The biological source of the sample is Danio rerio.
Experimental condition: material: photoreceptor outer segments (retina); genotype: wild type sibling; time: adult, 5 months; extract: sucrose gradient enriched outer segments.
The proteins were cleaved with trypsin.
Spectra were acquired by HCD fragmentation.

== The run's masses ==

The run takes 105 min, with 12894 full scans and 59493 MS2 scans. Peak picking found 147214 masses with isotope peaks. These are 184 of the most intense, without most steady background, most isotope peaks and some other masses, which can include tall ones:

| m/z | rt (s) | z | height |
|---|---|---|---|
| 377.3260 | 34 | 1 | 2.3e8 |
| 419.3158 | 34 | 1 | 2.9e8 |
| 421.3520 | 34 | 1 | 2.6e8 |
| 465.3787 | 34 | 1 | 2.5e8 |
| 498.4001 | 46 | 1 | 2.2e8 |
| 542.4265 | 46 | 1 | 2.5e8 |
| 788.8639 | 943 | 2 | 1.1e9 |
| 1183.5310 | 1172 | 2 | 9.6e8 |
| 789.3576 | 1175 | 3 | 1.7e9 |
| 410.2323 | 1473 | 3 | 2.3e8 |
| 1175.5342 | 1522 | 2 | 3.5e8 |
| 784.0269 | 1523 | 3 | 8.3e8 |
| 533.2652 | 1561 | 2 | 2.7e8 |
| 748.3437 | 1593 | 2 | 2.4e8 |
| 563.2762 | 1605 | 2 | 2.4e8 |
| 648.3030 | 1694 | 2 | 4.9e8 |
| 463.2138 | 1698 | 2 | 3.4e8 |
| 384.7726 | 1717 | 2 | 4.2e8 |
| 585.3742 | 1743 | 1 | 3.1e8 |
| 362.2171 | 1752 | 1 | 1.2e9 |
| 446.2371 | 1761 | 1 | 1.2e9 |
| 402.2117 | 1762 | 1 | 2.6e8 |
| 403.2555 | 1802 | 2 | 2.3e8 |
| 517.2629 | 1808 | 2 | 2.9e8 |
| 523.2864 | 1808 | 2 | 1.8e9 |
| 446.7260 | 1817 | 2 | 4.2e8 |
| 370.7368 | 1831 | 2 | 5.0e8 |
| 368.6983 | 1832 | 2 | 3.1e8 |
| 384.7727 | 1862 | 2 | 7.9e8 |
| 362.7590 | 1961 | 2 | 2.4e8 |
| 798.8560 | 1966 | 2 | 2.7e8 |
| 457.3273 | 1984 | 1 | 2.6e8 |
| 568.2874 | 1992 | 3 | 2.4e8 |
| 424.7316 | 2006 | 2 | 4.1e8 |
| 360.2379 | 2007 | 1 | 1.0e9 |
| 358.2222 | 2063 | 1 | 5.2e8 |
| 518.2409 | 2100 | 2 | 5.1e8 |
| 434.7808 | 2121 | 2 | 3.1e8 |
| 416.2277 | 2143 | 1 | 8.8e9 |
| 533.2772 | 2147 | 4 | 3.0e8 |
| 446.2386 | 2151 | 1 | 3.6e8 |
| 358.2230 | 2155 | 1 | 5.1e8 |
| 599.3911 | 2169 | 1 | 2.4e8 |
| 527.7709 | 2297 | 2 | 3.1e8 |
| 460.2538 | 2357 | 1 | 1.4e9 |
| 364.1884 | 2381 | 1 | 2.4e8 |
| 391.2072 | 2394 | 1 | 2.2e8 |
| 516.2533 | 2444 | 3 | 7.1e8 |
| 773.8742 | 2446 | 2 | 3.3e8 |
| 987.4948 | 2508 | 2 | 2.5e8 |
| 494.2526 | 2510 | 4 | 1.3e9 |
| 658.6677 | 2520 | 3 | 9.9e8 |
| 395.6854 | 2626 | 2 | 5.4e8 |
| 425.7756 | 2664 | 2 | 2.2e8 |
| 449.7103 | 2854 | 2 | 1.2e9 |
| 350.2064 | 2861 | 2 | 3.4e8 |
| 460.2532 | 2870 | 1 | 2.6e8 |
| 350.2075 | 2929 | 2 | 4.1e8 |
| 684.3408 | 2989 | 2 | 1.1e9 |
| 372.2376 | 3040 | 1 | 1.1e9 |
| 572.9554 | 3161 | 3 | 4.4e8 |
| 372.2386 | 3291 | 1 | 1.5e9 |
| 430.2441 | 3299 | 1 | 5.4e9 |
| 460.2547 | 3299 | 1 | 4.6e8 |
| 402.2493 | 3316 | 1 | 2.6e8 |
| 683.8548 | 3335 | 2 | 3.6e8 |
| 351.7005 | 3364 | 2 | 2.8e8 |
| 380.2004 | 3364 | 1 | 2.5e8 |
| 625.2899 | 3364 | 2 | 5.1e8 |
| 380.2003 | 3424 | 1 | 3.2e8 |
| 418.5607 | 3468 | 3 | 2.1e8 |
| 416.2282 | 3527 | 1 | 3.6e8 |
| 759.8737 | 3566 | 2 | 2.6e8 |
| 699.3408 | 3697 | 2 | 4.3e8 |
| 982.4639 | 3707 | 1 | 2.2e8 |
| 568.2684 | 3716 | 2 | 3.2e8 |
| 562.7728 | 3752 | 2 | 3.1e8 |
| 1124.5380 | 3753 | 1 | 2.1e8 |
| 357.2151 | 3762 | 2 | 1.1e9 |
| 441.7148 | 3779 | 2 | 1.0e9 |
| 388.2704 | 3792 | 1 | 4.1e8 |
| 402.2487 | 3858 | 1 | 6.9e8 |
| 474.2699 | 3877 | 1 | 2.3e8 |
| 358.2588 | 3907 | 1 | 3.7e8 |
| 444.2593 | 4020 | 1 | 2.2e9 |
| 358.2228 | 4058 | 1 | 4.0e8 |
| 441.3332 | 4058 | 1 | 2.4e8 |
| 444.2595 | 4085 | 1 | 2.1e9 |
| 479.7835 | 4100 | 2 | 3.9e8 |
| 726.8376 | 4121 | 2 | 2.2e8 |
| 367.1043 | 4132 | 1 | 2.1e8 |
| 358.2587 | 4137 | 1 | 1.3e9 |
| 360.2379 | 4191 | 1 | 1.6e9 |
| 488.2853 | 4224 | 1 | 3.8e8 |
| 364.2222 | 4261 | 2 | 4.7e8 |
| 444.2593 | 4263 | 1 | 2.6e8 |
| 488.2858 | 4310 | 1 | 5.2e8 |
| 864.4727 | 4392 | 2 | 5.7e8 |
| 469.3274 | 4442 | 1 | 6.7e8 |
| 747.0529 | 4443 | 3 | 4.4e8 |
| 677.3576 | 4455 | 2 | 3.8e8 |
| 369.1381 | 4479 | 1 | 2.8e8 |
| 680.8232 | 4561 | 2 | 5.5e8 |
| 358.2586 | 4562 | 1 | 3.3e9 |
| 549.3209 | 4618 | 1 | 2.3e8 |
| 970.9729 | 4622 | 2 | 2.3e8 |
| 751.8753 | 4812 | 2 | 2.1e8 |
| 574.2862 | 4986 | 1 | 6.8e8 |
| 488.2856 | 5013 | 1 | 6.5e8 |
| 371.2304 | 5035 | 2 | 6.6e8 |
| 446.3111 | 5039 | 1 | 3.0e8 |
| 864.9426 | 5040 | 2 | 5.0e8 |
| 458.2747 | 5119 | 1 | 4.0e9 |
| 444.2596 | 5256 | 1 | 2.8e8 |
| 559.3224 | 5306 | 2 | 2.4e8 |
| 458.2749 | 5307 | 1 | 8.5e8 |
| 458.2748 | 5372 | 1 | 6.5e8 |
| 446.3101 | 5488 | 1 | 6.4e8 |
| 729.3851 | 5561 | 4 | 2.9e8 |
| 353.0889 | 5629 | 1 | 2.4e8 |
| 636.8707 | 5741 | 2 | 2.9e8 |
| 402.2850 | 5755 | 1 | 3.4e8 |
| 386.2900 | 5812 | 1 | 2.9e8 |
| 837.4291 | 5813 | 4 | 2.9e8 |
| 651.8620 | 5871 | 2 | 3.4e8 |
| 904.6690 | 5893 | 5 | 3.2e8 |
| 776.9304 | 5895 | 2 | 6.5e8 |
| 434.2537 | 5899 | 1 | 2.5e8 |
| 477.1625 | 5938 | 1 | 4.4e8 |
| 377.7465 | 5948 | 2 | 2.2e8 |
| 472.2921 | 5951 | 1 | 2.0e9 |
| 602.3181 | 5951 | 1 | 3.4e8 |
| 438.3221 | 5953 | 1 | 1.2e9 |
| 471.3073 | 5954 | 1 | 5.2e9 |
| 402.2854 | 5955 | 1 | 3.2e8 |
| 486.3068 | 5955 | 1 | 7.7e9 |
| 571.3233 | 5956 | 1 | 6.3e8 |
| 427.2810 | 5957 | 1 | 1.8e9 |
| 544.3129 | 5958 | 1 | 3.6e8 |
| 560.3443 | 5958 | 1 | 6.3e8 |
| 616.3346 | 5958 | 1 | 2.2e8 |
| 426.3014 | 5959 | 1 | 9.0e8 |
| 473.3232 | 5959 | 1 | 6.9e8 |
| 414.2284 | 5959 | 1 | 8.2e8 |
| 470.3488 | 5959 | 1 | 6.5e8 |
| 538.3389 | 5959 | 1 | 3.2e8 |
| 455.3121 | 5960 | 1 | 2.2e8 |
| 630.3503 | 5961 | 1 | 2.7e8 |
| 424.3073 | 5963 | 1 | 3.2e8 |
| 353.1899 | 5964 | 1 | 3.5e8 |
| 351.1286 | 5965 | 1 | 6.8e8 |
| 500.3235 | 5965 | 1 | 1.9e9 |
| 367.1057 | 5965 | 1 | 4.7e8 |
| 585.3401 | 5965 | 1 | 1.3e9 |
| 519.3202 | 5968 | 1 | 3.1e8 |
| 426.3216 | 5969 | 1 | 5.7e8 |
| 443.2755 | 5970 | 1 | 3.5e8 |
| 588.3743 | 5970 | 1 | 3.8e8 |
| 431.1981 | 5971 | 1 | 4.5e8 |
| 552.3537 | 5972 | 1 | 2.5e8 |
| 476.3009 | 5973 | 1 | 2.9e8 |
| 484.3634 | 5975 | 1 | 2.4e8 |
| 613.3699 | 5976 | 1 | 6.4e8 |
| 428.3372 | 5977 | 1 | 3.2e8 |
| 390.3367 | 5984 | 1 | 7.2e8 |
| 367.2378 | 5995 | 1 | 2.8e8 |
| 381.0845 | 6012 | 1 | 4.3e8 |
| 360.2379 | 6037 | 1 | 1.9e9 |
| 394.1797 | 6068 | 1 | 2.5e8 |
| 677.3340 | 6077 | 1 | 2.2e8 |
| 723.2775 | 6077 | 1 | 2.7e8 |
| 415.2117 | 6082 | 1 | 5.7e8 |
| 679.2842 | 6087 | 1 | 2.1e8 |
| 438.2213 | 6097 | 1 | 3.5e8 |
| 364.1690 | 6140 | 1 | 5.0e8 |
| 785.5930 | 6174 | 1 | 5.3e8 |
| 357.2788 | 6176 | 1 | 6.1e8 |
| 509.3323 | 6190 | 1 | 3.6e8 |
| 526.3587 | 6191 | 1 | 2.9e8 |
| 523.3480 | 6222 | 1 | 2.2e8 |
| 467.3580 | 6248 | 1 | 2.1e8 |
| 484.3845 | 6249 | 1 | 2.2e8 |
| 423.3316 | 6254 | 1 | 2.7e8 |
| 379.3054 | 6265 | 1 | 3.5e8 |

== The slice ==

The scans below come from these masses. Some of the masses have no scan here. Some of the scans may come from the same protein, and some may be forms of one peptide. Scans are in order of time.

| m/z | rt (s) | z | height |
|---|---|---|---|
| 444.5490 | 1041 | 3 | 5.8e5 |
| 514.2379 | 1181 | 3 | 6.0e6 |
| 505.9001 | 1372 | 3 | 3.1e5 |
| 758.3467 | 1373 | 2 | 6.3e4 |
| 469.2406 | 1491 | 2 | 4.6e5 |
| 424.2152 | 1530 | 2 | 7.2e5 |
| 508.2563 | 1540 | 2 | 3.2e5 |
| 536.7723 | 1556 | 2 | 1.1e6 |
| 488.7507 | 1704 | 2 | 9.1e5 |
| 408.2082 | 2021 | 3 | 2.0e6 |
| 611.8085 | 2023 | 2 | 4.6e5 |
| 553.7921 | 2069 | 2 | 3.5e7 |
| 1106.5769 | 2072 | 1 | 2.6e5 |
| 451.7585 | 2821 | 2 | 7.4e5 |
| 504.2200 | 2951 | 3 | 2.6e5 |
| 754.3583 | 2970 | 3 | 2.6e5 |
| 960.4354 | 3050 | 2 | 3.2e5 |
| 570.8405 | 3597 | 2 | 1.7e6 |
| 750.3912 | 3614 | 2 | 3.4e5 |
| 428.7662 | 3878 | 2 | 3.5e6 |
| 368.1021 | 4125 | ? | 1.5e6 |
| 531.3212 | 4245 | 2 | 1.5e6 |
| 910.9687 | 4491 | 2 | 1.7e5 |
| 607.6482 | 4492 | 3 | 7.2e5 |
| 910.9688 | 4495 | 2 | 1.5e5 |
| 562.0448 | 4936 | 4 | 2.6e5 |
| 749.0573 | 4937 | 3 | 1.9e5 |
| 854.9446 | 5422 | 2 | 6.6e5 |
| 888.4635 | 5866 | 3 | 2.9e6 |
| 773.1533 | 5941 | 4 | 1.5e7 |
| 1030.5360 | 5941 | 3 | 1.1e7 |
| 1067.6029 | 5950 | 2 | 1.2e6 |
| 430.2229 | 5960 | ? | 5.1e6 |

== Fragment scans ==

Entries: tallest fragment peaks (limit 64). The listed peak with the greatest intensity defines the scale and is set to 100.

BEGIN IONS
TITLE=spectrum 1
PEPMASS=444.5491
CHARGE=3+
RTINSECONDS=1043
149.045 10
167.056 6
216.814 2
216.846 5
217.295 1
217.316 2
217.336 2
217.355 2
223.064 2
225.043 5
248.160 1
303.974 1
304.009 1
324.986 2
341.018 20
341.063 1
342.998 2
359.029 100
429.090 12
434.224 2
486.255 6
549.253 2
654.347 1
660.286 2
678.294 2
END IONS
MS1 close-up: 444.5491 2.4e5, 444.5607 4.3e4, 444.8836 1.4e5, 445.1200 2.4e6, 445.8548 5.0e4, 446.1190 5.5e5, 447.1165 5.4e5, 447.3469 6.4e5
Sequences that fit:
1) EEAKPDLDADTK (confidence 80%)
Source protein: Microtubule-associated protein (map2, A0A8M3AW90), if the peptide is right
Explained peaks: y2+ at 248.160; y4+ at 434.224; y5+ at 549.253

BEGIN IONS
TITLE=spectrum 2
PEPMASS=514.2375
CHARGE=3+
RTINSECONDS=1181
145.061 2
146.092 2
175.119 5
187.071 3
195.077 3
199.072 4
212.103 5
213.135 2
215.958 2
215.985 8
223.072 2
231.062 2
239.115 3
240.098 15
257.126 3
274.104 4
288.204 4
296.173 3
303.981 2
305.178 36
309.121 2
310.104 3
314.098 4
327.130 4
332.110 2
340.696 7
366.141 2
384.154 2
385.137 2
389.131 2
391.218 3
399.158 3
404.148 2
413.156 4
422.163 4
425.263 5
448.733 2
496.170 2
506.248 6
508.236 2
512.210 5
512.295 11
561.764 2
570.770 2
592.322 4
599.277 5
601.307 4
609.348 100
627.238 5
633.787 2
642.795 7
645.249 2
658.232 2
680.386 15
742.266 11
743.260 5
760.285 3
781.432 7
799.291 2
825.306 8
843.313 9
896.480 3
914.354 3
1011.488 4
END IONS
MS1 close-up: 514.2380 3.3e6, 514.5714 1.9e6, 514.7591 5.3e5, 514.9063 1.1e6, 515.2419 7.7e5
Sequences that fit:
1) QQSGEDDTAPSHLR (confidence 99%)
Source protein: P-type phospholipid transporter (abca4b, F1R045)
Explained peaks: internal SG at 145.061; y1+ at 175.119; internal GE at 187.071; y3++ at 213.135; internal DD at 231.062; b2-H2O+ at 239.115; b2-NH3+ at 240.098; b2+ at 257.126; internal SGE at 274.104; y2+ at 288.204; y5-H2O++ at 296.173; y5++ at 305.178; internal DDT-H2O at 314.098; b3-NH3+ at 327.130; internal DDT at 332.110; y6++ at 340.696; b4-NH3+ at 384.154; internal SGED at 389.131; y7++ at 391.218; y3+ at 425.263; y8++ at 448.733; y9++ at 506.248; precursor-H2O+++ at 508.236; b5-H2O+ at 512.210; y4+ at 512.295; y10-H2O++ at 561.764; y10++ at 570.770; y5-NH3+ at 592.322; y11++ at 599.277; y5+ at 609.348; b6-H2O+ at 627.238; y12-H2O++ at 633.787; y12++ at 642.795; b6+ at 645.249; y6+ at 680.386; b7-H2O+ at 742.266; y7+ at 781.432; b8-H2O+ at 843.313; b9-H2O+ at 914.354; y9+ at 1011.488

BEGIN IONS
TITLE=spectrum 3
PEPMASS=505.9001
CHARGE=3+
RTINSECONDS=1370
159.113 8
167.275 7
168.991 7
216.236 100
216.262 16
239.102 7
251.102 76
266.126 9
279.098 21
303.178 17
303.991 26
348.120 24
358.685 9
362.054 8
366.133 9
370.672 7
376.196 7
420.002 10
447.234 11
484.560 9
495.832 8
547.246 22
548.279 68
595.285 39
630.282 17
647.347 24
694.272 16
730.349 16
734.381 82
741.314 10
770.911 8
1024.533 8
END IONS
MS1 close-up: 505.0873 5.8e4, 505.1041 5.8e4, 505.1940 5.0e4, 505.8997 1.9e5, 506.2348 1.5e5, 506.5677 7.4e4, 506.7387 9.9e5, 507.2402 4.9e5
Sequences that fit:
1) HQSLEVQM[+15.9949]EDGAR (confidence 90%)
Source protein: Long-chain-fatty-acid--CoA ligase 6 (acsl6, A0AC58IBQ5)
Explained peaks: b2+ at 266.126; y3+ at 303.178; y5+ at 547.246; b5+ at 595.285; y6-CH4SO+ at 630.282; y6+ at 694.272
Further peaks fit a co-eluting peptide: DYSVTANSR (2+, m/z 506.74): b2+ at 279.098; b3+ at 366.133; y3+ at 376.196; y4+ at 447.234; y5+ at 548.279; y6+ at 647.347; y7+ at 734.381

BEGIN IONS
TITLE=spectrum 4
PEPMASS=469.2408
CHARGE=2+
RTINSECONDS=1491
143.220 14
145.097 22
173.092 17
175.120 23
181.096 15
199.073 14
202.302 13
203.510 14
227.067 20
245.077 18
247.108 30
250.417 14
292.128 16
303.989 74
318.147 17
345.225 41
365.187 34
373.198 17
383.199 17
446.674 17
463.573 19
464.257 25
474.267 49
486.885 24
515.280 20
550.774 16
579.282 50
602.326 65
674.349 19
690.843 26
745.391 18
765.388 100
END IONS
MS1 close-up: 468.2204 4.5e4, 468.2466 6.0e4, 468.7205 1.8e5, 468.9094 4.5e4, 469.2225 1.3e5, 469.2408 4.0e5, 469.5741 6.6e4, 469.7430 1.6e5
Sequences that fit:
1) ATYQEGLR (confidence 99%)
Source protein: Stress-induced-phosphoprotein 1 (stip1, Q5RKM3)
Explained peaks: a2+ at 145.097; b2+ at 173.092; y1+ at 175.120; b3-H2O+ at 318.147; y3+ at 345.225; y6++ at 383.199; y4+ at 474.267; y5+ at 602.326; y6+ at 765.388

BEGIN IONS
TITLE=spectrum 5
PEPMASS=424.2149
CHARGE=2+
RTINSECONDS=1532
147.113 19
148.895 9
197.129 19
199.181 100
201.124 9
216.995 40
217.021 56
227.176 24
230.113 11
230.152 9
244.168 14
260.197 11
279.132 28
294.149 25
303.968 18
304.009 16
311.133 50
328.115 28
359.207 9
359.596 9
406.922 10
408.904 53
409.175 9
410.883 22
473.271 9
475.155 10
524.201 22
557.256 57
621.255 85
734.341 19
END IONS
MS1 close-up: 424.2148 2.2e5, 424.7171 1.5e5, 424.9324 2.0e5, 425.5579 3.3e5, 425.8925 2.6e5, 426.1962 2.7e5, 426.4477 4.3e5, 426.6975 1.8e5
Sequences that fit:
1) LLPDDM[+15.9949]K (confidence 99%)
Source protein: Long-chain-fatty-acid--CoA ligase 6 (acsl6, A0AC58IBQ5)
Explained peaks: y1+ at 147.113; a2+ at 199.181; b2+ at 227.176; y2-CH4SO+ at 230.152; y5-CH4SO++ at 279.132; y2+ at 294.149; y5++ at 311.133; internal PDD at 328.115; y3+ at 409.175; y4+ at 524.201; y5-CH4SO+ at 557.256; y5+ at 621.255; y6+ at 734.341

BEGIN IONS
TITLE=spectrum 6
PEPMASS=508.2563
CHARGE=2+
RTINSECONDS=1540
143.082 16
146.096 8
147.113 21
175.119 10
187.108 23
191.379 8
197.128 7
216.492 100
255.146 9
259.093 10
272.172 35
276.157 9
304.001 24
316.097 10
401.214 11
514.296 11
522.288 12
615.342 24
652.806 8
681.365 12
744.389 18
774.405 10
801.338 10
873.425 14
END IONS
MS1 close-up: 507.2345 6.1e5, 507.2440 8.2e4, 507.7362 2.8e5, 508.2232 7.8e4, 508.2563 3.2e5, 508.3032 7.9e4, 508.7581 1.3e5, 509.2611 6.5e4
Sequences that fit:
1) AAEETLEPR (confidence 99%)
Source protein: Microtubule-associated protein (map2, A0A8M3AW90)
Explained peaks: b2+ at 143.082; y1+ at 175.119; y2-NH3+ at 255.146; y2+ at 272.172; y3+ at 401.214; y4+ at 514.296; y5+ at 615.342; y6+ at 744.389; y7+ at 873.425

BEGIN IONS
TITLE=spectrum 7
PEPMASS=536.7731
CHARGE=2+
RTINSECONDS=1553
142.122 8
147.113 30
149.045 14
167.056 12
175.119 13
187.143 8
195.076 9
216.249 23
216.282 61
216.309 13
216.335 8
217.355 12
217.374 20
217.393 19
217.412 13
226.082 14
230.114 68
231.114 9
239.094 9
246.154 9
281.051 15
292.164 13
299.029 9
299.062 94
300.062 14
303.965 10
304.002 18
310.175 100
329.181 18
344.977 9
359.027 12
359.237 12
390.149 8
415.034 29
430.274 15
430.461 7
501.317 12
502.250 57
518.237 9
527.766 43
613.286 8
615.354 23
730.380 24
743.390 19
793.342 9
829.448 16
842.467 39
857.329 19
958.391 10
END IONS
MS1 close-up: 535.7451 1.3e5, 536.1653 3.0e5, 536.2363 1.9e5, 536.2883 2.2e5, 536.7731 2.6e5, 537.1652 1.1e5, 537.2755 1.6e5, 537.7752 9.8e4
Sequences that fit:
1) QDVDNAALAR (confidence 99%)
Source protein: Vimentin like (viml, Q6PBS2)
Explained peaks: y1+ at 175.119; b2-H2O+ at 226.082; y2+ at 246.154; y3+ at 359.237; y4+ at 430.274; y5+ at 501.317; precursor-H2O++ at 527.766; y6+ at 615.354; y7+ at 730.380; y8+ at 829.448

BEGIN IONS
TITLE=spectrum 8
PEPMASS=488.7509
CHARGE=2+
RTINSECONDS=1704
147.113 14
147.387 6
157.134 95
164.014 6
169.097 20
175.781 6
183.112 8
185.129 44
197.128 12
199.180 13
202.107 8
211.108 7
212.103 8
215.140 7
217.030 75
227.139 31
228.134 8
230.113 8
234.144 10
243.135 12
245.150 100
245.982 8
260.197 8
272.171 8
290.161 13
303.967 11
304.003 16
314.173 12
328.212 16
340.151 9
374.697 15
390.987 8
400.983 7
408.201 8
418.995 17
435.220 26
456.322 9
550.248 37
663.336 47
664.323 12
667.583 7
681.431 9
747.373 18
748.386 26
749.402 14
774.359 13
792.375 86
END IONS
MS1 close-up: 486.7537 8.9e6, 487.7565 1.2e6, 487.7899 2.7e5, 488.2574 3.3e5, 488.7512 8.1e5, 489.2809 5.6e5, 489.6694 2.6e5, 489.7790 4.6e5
Sequences that fit:
1) ALELDSNSK (confidence 99%)
Source protein: Stress-induced-phosphoprotein 1 (stip1, Q5RKM3)
Explained peaks: y1+ at 147.113; a2+ at 157.134; b2+ at 185.129; internal LE-CO at 215.140; y2+ at 234.144; internal LE at 243.135; b3+ at 314.173; y4+ at 435.220; y5+ at 550.248; y6+ at 663.336; y7-H2O+ at 774.359; y7+ at 792.375

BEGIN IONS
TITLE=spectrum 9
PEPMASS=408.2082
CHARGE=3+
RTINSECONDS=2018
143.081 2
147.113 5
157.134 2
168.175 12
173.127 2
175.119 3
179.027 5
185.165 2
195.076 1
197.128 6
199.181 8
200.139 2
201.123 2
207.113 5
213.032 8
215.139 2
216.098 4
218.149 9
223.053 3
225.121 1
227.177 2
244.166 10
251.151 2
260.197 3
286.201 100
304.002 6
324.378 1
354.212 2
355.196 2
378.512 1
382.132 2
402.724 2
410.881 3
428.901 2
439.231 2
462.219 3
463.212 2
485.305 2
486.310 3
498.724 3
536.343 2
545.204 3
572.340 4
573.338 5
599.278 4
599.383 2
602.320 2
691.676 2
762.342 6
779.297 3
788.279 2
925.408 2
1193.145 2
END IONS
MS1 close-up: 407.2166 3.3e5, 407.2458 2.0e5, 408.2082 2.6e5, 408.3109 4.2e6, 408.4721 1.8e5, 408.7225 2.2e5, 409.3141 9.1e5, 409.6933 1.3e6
Sequences that fit:
1) LLAYYHEDAK (confidence 99%)
Source protein: Long-chain-fatty-acid--CoA ligase 6 (acsl6, A0AC58IBQ5)
Explained peaks: y1+ at 147.113; a2+ at 199.181; y2-H2O+ at 200.139; y2-NH3+ at 201.123; y2+ at 218.149; b2+ at 227.177; y4+ at 462.219; y7++ at 463.212; y8++ at 498.724; y5+ at 599.278; y6+ at 762.342; y7+ at 925.408

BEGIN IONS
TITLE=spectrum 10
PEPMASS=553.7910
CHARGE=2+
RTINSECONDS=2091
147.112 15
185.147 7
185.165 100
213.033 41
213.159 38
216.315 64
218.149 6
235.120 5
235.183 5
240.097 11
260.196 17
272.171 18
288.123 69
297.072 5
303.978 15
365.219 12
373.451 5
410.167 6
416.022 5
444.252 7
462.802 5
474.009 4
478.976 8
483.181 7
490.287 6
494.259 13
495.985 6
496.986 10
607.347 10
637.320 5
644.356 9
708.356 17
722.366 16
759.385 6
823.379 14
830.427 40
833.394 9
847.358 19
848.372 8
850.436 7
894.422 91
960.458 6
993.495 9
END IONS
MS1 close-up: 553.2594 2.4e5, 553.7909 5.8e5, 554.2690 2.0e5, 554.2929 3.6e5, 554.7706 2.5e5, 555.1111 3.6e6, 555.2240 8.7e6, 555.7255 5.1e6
Sequences that fit:
1) LVADAM[+15.9949]TELK (confidence 99%)
Source protein: Malate dehydrogenase (mdh2, Q7T334)
Explained peaks: y1+ at 147.112; a2+ at 185.165; b2+ at 213.159; y2+ at 260.196; y4+ at 490.287; y5+ at 637.320; y6-CH4SO+ at 644.356; y6+ at 708.356; y7-CH4SO+ at 759.385; y7+ at 823.379; y8-CH4SO+ at 830.427; y8+ at 894.422; b9+ at 960.458; y9+ at 993.495
Further peaks fit a co-eluting peptide: EQQDLEFAK (2+, m/z 554.27): y2+ at 218.149; y3+ at 365.219; y4+ at 494.259; y5+ at 607.347; y6+ at 722.366

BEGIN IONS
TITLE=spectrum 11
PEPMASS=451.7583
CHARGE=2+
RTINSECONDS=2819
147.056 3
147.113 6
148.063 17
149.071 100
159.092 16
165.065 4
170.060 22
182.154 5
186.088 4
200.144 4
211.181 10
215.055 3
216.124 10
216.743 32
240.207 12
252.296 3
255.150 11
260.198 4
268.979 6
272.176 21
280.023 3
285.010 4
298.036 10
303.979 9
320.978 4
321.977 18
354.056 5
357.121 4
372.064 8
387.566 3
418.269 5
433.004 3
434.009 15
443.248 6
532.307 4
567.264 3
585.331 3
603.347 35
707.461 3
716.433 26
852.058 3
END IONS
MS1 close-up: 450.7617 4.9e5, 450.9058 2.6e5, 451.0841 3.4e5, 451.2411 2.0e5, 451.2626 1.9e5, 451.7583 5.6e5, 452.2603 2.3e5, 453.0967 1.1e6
Sequences that fit:
1) WLANGTLK (confidence 99%)
Source protein: Long-chain-fatty-acid--CoA ligase 6 (acsl6, A0AC58IBQ5)
Explained peaks: y1+ at 147.113; W immonium at 159.092; y2+ at 260.198; a2+ at 272.176; y4+ at 418.269; precursor-NH3++ at 443.248; y5+ at 532.307; y6+ at 603.347; y7+ at 716.433

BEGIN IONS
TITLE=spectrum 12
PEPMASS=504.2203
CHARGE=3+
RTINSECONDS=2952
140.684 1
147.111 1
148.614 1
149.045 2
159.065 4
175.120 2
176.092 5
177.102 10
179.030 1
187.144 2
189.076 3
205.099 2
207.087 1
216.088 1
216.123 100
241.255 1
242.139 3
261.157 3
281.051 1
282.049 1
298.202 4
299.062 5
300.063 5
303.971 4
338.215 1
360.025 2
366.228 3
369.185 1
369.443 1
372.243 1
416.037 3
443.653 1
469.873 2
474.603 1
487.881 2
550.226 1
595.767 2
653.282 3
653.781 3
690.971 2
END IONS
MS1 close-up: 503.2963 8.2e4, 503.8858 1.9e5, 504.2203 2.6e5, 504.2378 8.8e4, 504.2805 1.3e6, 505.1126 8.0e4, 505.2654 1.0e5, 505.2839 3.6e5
Sequences that fit:
1) GFDGGFHELC[+57.0215]ENK as its M+1 isotope (confidence 65%)
Source protein: Long-chain-fatty-acid--CoA ligase 6 (acsl6, A0AC58IBQ5), if the peptide is right
Explained peaks: y1+ at 147.111; a2+ at 177.102; b2+ at 205.099; y2+ at 261.157; y4+ at 550.226; y10++ at 595.767; y11++ at 653.282; y11++ iso1 at 653.781

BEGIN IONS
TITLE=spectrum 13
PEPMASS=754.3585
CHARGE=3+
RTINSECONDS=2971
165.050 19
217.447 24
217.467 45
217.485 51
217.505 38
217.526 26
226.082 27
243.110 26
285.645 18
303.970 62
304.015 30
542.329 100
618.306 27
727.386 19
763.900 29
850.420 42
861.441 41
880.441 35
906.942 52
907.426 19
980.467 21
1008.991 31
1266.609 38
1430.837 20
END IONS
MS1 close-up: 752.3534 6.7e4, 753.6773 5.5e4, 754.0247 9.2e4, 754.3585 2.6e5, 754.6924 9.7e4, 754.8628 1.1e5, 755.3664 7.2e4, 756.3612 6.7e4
Sequences that fit:
1) ENGFNGDLTSGHAVTAEQVSAR as its M+1 isotope (confidence 60%)
Source protein: Microtubule-associated protein (map2, A0A8M3AW90), if the peptide is right
Explained peaks: b2-H2O+ at 226.082; y15++ at 763.900; y8+ at 861.441; y18++ at 906.942; y19++ at 980.467; y20++ at 1008.991

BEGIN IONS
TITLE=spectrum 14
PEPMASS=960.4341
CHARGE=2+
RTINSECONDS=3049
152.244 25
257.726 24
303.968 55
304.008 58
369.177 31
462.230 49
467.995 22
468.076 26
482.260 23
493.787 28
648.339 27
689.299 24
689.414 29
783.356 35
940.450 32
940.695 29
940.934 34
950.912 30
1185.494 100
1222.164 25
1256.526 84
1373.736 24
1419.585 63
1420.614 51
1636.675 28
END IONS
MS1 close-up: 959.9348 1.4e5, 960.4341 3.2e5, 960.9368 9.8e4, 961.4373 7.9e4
Sequences that fit:
1) LGLSEYAGNC[+57.0215]AGTYSGGNK as its M+1 isotope (confidence 90%)
Source protein: P-type phospholipid transporter (abca4b, F1R045)
Explained peaks: y5+ at 462.230; b5-H2O+ at 482.260; y8+ at 783.356; precursor-H2O++ at 950.912; y12+ at 1185.494; y13+ at 1256.526; y14+ at 1419.585

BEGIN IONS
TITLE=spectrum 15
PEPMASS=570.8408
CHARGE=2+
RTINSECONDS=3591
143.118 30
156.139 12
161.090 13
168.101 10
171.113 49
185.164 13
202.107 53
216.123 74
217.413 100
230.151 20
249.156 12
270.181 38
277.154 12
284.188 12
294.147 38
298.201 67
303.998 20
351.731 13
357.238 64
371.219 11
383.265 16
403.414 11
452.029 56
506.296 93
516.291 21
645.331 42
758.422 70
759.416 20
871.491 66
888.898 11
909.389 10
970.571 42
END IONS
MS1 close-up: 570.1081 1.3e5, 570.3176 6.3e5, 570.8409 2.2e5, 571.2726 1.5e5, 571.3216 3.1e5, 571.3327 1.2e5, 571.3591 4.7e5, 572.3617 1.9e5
Sequences that fit:
1) AVVLLENVQR (confidence 99%)
Source protein: Long-chain-fatty-acid--CoA ligase 6 (acsl6, A0AC58IBQ5)
Explained peaks: a2+ at 143.118; b2+ at 171.113; b3+ at 270.181; b4+ at 383.265; y4+ at 516.291; y5+ at 645.331; y6+ at 758.422; y7+ at 871.491; y8+ at 970.571

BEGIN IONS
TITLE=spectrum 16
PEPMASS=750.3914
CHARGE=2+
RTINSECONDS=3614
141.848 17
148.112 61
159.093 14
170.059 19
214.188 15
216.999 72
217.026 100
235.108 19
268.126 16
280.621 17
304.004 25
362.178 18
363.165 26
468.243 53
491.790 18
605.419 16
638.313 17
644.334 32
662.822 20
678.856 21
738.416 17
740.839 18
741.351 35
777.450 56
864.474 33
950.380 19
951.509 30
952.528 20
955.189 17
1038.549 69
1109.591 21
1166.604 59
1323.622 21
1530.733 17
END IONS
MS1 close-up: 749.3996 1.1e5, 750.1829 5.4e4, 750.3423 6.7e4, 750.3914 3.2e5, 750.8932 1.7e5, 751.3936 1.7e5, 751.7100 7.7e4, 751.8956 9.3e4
Sequences that fit:
1) VSFGASSSPVIYASK (confidence 99%)
Source protein: Vimentin like (viml, Q6PBS2)
Explained peaks: internal SFGA at 363.165; y4+ at 468.243; y7+ at 777.450; y8+ at 864.474; y9+ at 951.509; y10+ at 1038.549; y11+ at 1109.591; y12+ at 1166.604

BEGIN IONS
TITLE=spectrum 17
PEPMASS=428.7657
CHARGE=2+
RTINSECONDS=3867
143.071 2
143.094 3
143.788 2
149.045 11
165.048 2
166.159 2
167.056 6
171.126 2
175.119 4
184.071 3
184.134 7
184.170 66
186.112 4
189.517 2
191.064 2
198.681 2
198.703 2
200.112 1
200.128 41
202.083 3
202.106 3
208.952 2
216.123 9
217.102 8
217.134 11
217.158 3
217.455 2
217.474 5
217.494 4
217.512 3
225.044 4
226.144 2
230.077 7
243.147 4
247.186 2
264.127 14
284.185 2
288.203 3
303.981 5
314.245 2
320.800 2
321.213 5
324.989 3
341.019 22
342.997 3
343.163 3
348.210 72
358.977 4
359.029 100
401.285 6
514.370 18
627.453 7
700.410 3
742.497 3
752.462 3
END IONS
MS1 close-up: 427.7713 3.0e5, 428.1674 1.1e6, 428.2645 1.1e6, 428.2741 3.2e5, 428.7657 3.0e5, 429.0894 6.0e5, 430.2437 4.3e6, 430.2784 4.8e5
Sequences that fit:
1) NDILLIR (confidence 90%)
Source protein: P-type phospholipid transporter (abca4b, F1R045)
Explained peaks: y1+ at 175.119; a2+ at 202.083; b2+ at 230.077; y2+ at 288.203; b3+ at 343.163; y3+ at 401.285; y4+ at 514.370; y5+ at 627.453

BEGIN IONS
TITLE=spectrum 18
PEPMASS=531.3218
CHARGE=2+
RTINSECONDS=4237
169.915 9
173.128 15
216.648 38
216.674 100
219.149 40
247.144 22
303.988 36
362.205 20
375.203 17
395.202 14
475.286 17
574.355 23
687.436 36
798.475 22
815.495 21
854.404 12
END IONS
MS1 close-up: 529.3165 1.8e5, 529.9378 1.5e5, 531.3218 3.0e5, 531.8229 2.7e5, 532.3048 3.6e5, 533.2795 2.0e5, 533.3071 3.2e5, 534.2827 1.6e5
Sequences that fit:
1) VFQLVLTNK (confidence 99%)
Source protein: P-type phospholipid transporter (abca4b, F1R045)
Explained peaks: a2+ at 219.149; b2+ at 247.144; y3+ at 362.205; b3+ at 375.203; y4+ at 475.286; y5+ at 574.355; y6+ at 687.436; y7-NH3+ at 798.475; y7+ at 815.495

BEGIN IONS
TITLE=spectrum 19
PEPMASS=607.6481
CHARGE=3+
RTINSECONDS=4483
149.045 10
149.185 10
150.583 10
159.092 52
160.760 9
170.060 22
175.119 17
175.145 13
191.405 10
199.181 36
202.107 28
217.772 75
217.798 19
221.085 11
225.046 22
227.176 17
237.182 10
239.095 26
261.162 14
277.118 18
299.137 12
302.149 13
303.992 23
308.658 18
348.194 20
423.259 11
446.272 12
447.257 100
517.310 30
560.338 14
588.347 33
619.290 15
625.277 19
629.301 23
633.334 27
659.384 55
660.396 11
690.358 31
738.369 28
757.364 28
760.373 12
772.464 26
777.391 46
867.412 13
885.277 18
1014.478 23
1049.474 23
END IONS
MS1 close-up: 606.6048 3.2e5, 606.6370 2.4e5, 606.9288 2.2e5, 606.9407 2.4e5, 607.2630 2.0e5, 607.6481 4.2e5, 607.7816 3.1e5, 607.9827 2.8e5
Sequences that fit:
1) HYNTLQYEIAAASLAR (confidence 99%)
Source protein: P-type phospholipid transporter (abca4b, F1R045)
Explained peaks: y1+ at 175.119; y4+ at 446.272; y5+ at 517.310; y6+ at 588.347; b5+ at 629.301; y7+ at 659.384; b6+ at 757.364; y8+ at 772.464; b8+ at 1049.474

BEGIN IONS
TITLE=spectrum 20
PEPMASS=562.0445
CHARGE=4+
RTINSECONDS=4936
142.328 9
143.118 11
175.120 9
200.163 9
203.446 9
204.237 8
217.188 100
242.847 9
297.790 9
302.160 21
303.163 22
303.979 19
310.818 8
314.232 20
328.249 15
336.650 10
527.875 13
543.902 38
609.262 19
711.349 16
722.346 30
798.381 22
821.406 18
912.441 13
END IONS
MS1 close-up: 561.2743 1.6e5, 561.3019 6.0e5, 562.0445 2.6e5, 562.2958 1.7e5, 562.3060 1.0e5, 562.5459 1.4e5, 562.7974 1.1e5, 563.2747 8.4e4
Sequences that fit:
1) VDHGAEIVIETLGLSGGTSPHR (confidence 90%)
Source protein: Microtubule-associated protein (map2, A0A8M3AW90)
Explained peaks: y1+ at 175.120; b6+ at 609.262; y7+ at 711.349; b7+ at 722.346; y8+ at 798.381; b8+ at 821.406

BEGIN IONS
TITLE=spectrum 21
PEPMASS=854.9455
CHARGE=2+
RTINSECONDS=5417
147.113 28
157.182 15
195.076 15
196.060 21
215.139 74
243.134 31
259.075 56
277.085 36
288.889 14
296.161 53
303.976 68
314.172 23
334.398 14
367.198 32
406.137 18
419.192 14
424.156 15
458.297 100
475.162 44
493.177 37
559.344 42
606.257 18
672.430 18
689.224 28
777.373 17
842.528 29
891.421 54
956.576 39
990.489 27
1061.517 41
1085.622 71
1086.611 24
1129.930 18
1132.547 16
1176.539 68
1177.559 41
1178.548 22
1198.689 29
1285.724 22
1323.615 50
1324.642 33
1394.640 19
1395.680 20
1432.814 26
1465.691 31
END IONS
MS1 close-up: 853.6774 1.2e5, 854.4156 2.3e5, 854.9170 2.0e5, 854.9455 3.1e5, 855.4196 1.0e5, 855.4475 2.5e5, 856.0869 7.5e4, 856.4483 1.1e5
Sequences that fit:
1) EM[+15.9949]FSIENGLLTPTLK (confidence 99%)
Source protein: Long-chain-fatty-acid--CoA ligase 6 (acsl6, A0AC58IBQ5)
Explained peaks: y1+ at 147.113; b2-H2O+ at 259.075; b2+ at 277.085; b3-H2O+ at 406.137; b3+ at 424.156; y4+ at 458.297; b4-H2O+ at 493.177; y5+ at 559.344; b5-H2O+ at 606.257; y6+ at 672.430; y8+ at 842.528; y9+ at 956.576; y10+ at 1085.622; b10-H2O+ at 1132.547; y11+ at 1198.689; y12+ at 1285.724; y13+ at 1432.814
Further peaks fit a co-eluting peptide: EIAAFDAVNDESWLK (2+, m/z 854.42): b2+ at 243.134; b3+ at 314.172; y6+ at 777.373; y7+ at 891.421; y8+ at 990.489; y11+ at 1323.615; y13+ at 1465.691

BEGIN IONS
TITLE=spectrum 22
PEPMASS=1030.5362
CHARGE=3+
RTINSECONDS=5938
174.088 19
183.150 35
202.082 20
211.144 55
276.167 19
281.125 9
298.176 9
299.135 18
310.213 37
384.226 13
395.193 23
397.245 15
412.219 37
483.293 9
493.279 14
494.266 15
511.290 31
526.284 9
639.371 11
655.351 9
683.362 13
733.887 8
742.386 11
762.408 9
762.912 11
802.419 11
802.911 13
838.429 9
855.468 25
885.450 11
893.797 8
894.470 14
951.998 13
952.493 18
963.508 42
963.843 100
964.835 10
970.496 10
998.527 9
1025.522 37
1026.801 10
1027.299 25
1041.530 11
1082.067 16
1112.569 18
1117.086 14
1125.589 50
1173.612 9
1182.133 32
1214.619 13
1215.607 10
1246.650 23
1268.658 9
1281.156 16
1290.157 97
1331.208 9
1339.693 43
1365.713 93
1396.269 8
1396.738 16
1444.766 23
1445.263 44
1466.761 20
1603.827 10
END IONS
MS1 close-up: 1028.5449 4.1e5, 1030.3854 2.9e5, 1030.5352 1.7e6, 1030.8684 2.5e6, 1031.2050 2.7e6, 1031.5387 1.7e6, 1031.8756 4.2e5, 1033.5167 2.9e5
Sequences that fit:
1) NSPLVSELSLFDIAHTPGVAADLSHIETR (confidence 99%)
Source protein: Malate dehydrogenase (mdh2, Q7T334)
Explained peaks: a2+ at 174.088; internal PL-CO at 183.150; b2+ at 202.082; internal PL at 211.144; y2+ at 276.167; b3-H2O+ at 281.125; internal SPL at 298.176; b3+ at 299.135; internal PLV at 310.213; a4+ at 384.226; b4-NH3+ at 395.193; internal SPLV at 397.245; b4+ at 412.219; a5+ at 483.293; b5-H2O+ at 493.279; b5-NH3+ at 494.266; b5+ at 511.290; internal PLVSE at 526.284; internal PLVSEL at 639.371; y5+ at 655.351; y13++ at 683.362; y14++ at 733.887; y6+ at 742.386; y15++ at 802.419; y7+ at 855.468; y17++ at 894.470; y18++ at 951.998; y8-H2O+ at 952.493; y27+++ at 963.508; y27+++ iso1 at 963.843; y8+ at 970.496; y19++ at 1025.522; y9+ at 1041.530; y20++ at 1082.067; y10+ at 1112.569; y21++ at 1125.589; y22-NH3++ at 1173.612; y22++ at 1182.133; y23++ at 1246.650; y12+ at 1268.658; y24-H2O++ at 1281.156; y24++ at 1290.157; y25++ at 1339.693; y13+ at 1365.713; y27++ at 1444.766; y27++ iso1 at 1445.263; y14+ at 1466.761; y15+ at 1603.827

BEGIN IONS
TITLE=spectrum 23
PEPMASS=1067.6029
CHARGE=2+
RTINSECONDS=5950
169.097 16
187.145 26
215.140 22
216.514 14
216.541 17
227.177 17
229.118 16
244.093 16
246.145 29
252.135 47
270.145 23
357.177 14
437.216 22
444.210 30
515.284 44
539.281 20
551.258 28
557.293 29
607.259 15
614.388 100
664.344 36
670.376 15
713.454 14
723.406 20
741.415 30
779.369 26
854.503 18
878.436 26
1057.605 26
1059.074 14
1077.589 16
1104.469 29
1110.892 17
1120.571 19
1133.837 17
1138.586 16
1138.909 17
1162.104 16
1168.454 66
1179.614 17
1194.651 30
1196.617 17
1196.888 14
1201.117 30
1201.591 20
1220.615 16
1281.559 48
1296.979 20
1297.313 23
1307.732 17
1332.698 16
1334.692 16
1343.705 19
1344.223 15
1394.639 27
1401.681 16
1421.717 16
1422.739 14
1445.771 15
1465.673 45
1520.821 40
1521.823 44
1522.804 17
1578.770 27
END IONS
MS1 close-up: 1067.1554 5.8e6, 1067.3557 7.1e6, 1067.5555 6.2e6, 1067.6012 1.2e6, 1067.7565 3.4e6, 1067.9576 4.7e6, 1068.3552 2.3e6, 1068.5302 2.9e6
Sequences that fit:
1) ILVSAEDVLHSWAVPSLGIK (confidence 90%)
Source protein: Cytochrome c oxidase subunit 2 (mt-co2, Q9MIY7)
Explained peaks: b2+ at 227.177; y6+ at 614.388; y7+ at 713.454; y10+ at 1057.605; precursor-NH3++ at 1059.074; b10+ at 1077.589; y11+ at 1194.651; y12+ at 1307.732; b12-H2O+ at 1332.698; b13+ at 1421.717; b14+ at 1520.821; y14+ at 1521.823
Further peaks fit a co-eluting peptide: SLQDIIAILGM[+15.9949]DELSEEDK (2+, m/z 1068.03): b4+ at 444.210; b5+ at 557.293; y5+ at 607.259; b6+ at 670.376; b7+ at 741.415; y12+ at 1394.639; y13+ at 1465.673

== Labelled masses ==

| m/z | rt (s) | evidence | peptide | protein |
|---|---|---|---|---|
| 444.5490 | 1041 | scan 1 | EEAKPDLDADTK (uncertain) | map2, if the peptide is right |
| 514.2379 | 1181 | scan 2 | QQSGEDDTAPSHLR | abca4b |
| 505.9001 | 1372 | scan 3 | HQSLEVQM[+15.9949]EDGAR | acsl6 |
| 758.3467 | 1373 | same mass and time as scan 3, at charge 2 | HQSLEVQM[+15.9949]EDGAR | acsl6 |
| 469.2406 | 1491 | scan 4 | ATYQEGLR | stip1 |
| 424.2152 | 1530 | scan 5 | LLPDDM[+15.9949]K | acsl6 |
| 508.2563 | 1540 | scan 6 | AAEETLEPR | map2 |
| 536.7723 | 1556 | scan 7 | QDVDNAALAR | viml |
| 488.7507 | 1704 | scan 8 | ALELDSNSK | stip1 |
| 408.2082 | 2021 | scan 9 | LLAYYHEDAK | acsl6 |
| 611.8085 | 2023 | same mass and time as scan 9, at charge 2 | LLAYYHEDAK | acsl6 |
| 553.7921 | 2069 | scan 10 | LVADAM[+15.9949]TELK | mdh2 |
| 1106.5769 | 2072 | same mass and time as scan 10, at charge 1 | LVADAM[+15.9949]TELK | mdh2 |
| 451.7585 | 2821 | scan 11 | WLANGTLK | acsl6 |
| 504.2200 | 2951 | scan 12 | GFDGGFHELC[+57.0215]ENK as its M+1 isotope (uncertain) | acsl6, if the peptide is right |
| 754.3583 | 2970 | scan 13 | ENGFNGDLTSGHAVTAEQVSAR as its M+1 isotope (uncertain) | map2, if the peptide is right |
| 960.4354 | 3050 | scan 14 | LGLSEYAGNC[+57.0215]AGTYSGGNK as its M+1 isotope | abca4b |
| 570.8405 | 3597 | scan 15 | AVVLLENVQR | acsl6 |
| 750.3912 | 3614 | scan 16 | VSFGASSSPVIYASK | viml |
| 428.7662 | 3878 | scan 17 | NDILLIR | abca4b |
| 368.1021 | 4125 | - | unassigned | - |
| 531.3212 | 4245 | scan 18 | VFQLVLTNK | abca4b |
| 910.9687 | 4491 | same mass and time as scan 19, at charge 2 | HYNTLQYEIAAASLAR | abca4b |
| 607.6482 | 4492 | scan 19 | HYNTLQYEIAAASLAR | abca4b |
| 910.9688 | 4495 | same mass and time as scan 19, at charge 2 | HYNTLQYEIAAASLAR | abca4b |
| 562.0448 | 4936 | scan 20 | VDHGAEIVIETLGLSGGTSPHR | map2 |
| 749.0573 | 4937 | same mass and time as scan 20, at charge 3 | VDHGAEIVIETLGLSGGTSPHR | map2 |
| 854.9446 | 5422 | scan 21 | EM[+15.9949]FSIENGLLTPTLK | acsl6 |
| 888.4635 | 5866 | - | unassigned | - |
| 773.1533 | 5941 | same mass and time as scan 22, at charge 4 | NSPLVSELSLFDIAHTPGVAADLSHIETR | mdh2 |
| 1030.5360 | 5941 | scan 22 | NSPLVSELSLFDIAHTPGVAADLSHIETR | mdh2 |
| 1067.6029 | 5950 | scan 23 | ILVSAEDVLHSWAVPSLGIK | mt-co2 |
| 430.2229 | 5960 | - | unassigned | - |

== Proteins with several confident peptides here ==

- Scans 2, 14, 17, 18 and 19: 5 peptides of P-type phospholipid transporter (abca4b, F1R045). These scans cover residues 1977-1983, 2100-2118, 2244-2268 and 2293-2306 of its 2327 residues.
- Scans 3, 5, 9, 11, 15 and 21: 6 peptides of Long-chain-fatty-acid--CoA ligase 6 (acsl6, A0AC58IBQ5). These scans cover residues 83-95, 105-114, 230-239, 374-380, 568-575 and 685-699 of its 722 residues. Scan 12 may belong here too.
- Scans 4 and 8: 2 peptides of Stress-induced-phosphoprotein 1 (stip1, Q5RKM3). These scans cover residues 93-100 and 453-461 of its 542 residues.
- Scans 6 and 20: 2 peptides of Microtubule-associated protein (map2, A0A8M3AW90). These scans cover residues 1075-1083 and 1686-1707 of its 1741 residues. Scans 1 and 13 may belong here too.
- Scans 7 and 16: 2 peptides of Vimentin like (viml, Q6PBS2). These scans cover residues 33-47 and 189-198 of its 447 residues.
- Scans 10 and 22: 2 peptides of Malate dehydrogenase (mdh2, Q7T334). These scans cover residues 45-73 and 314-323 of its 337 residues.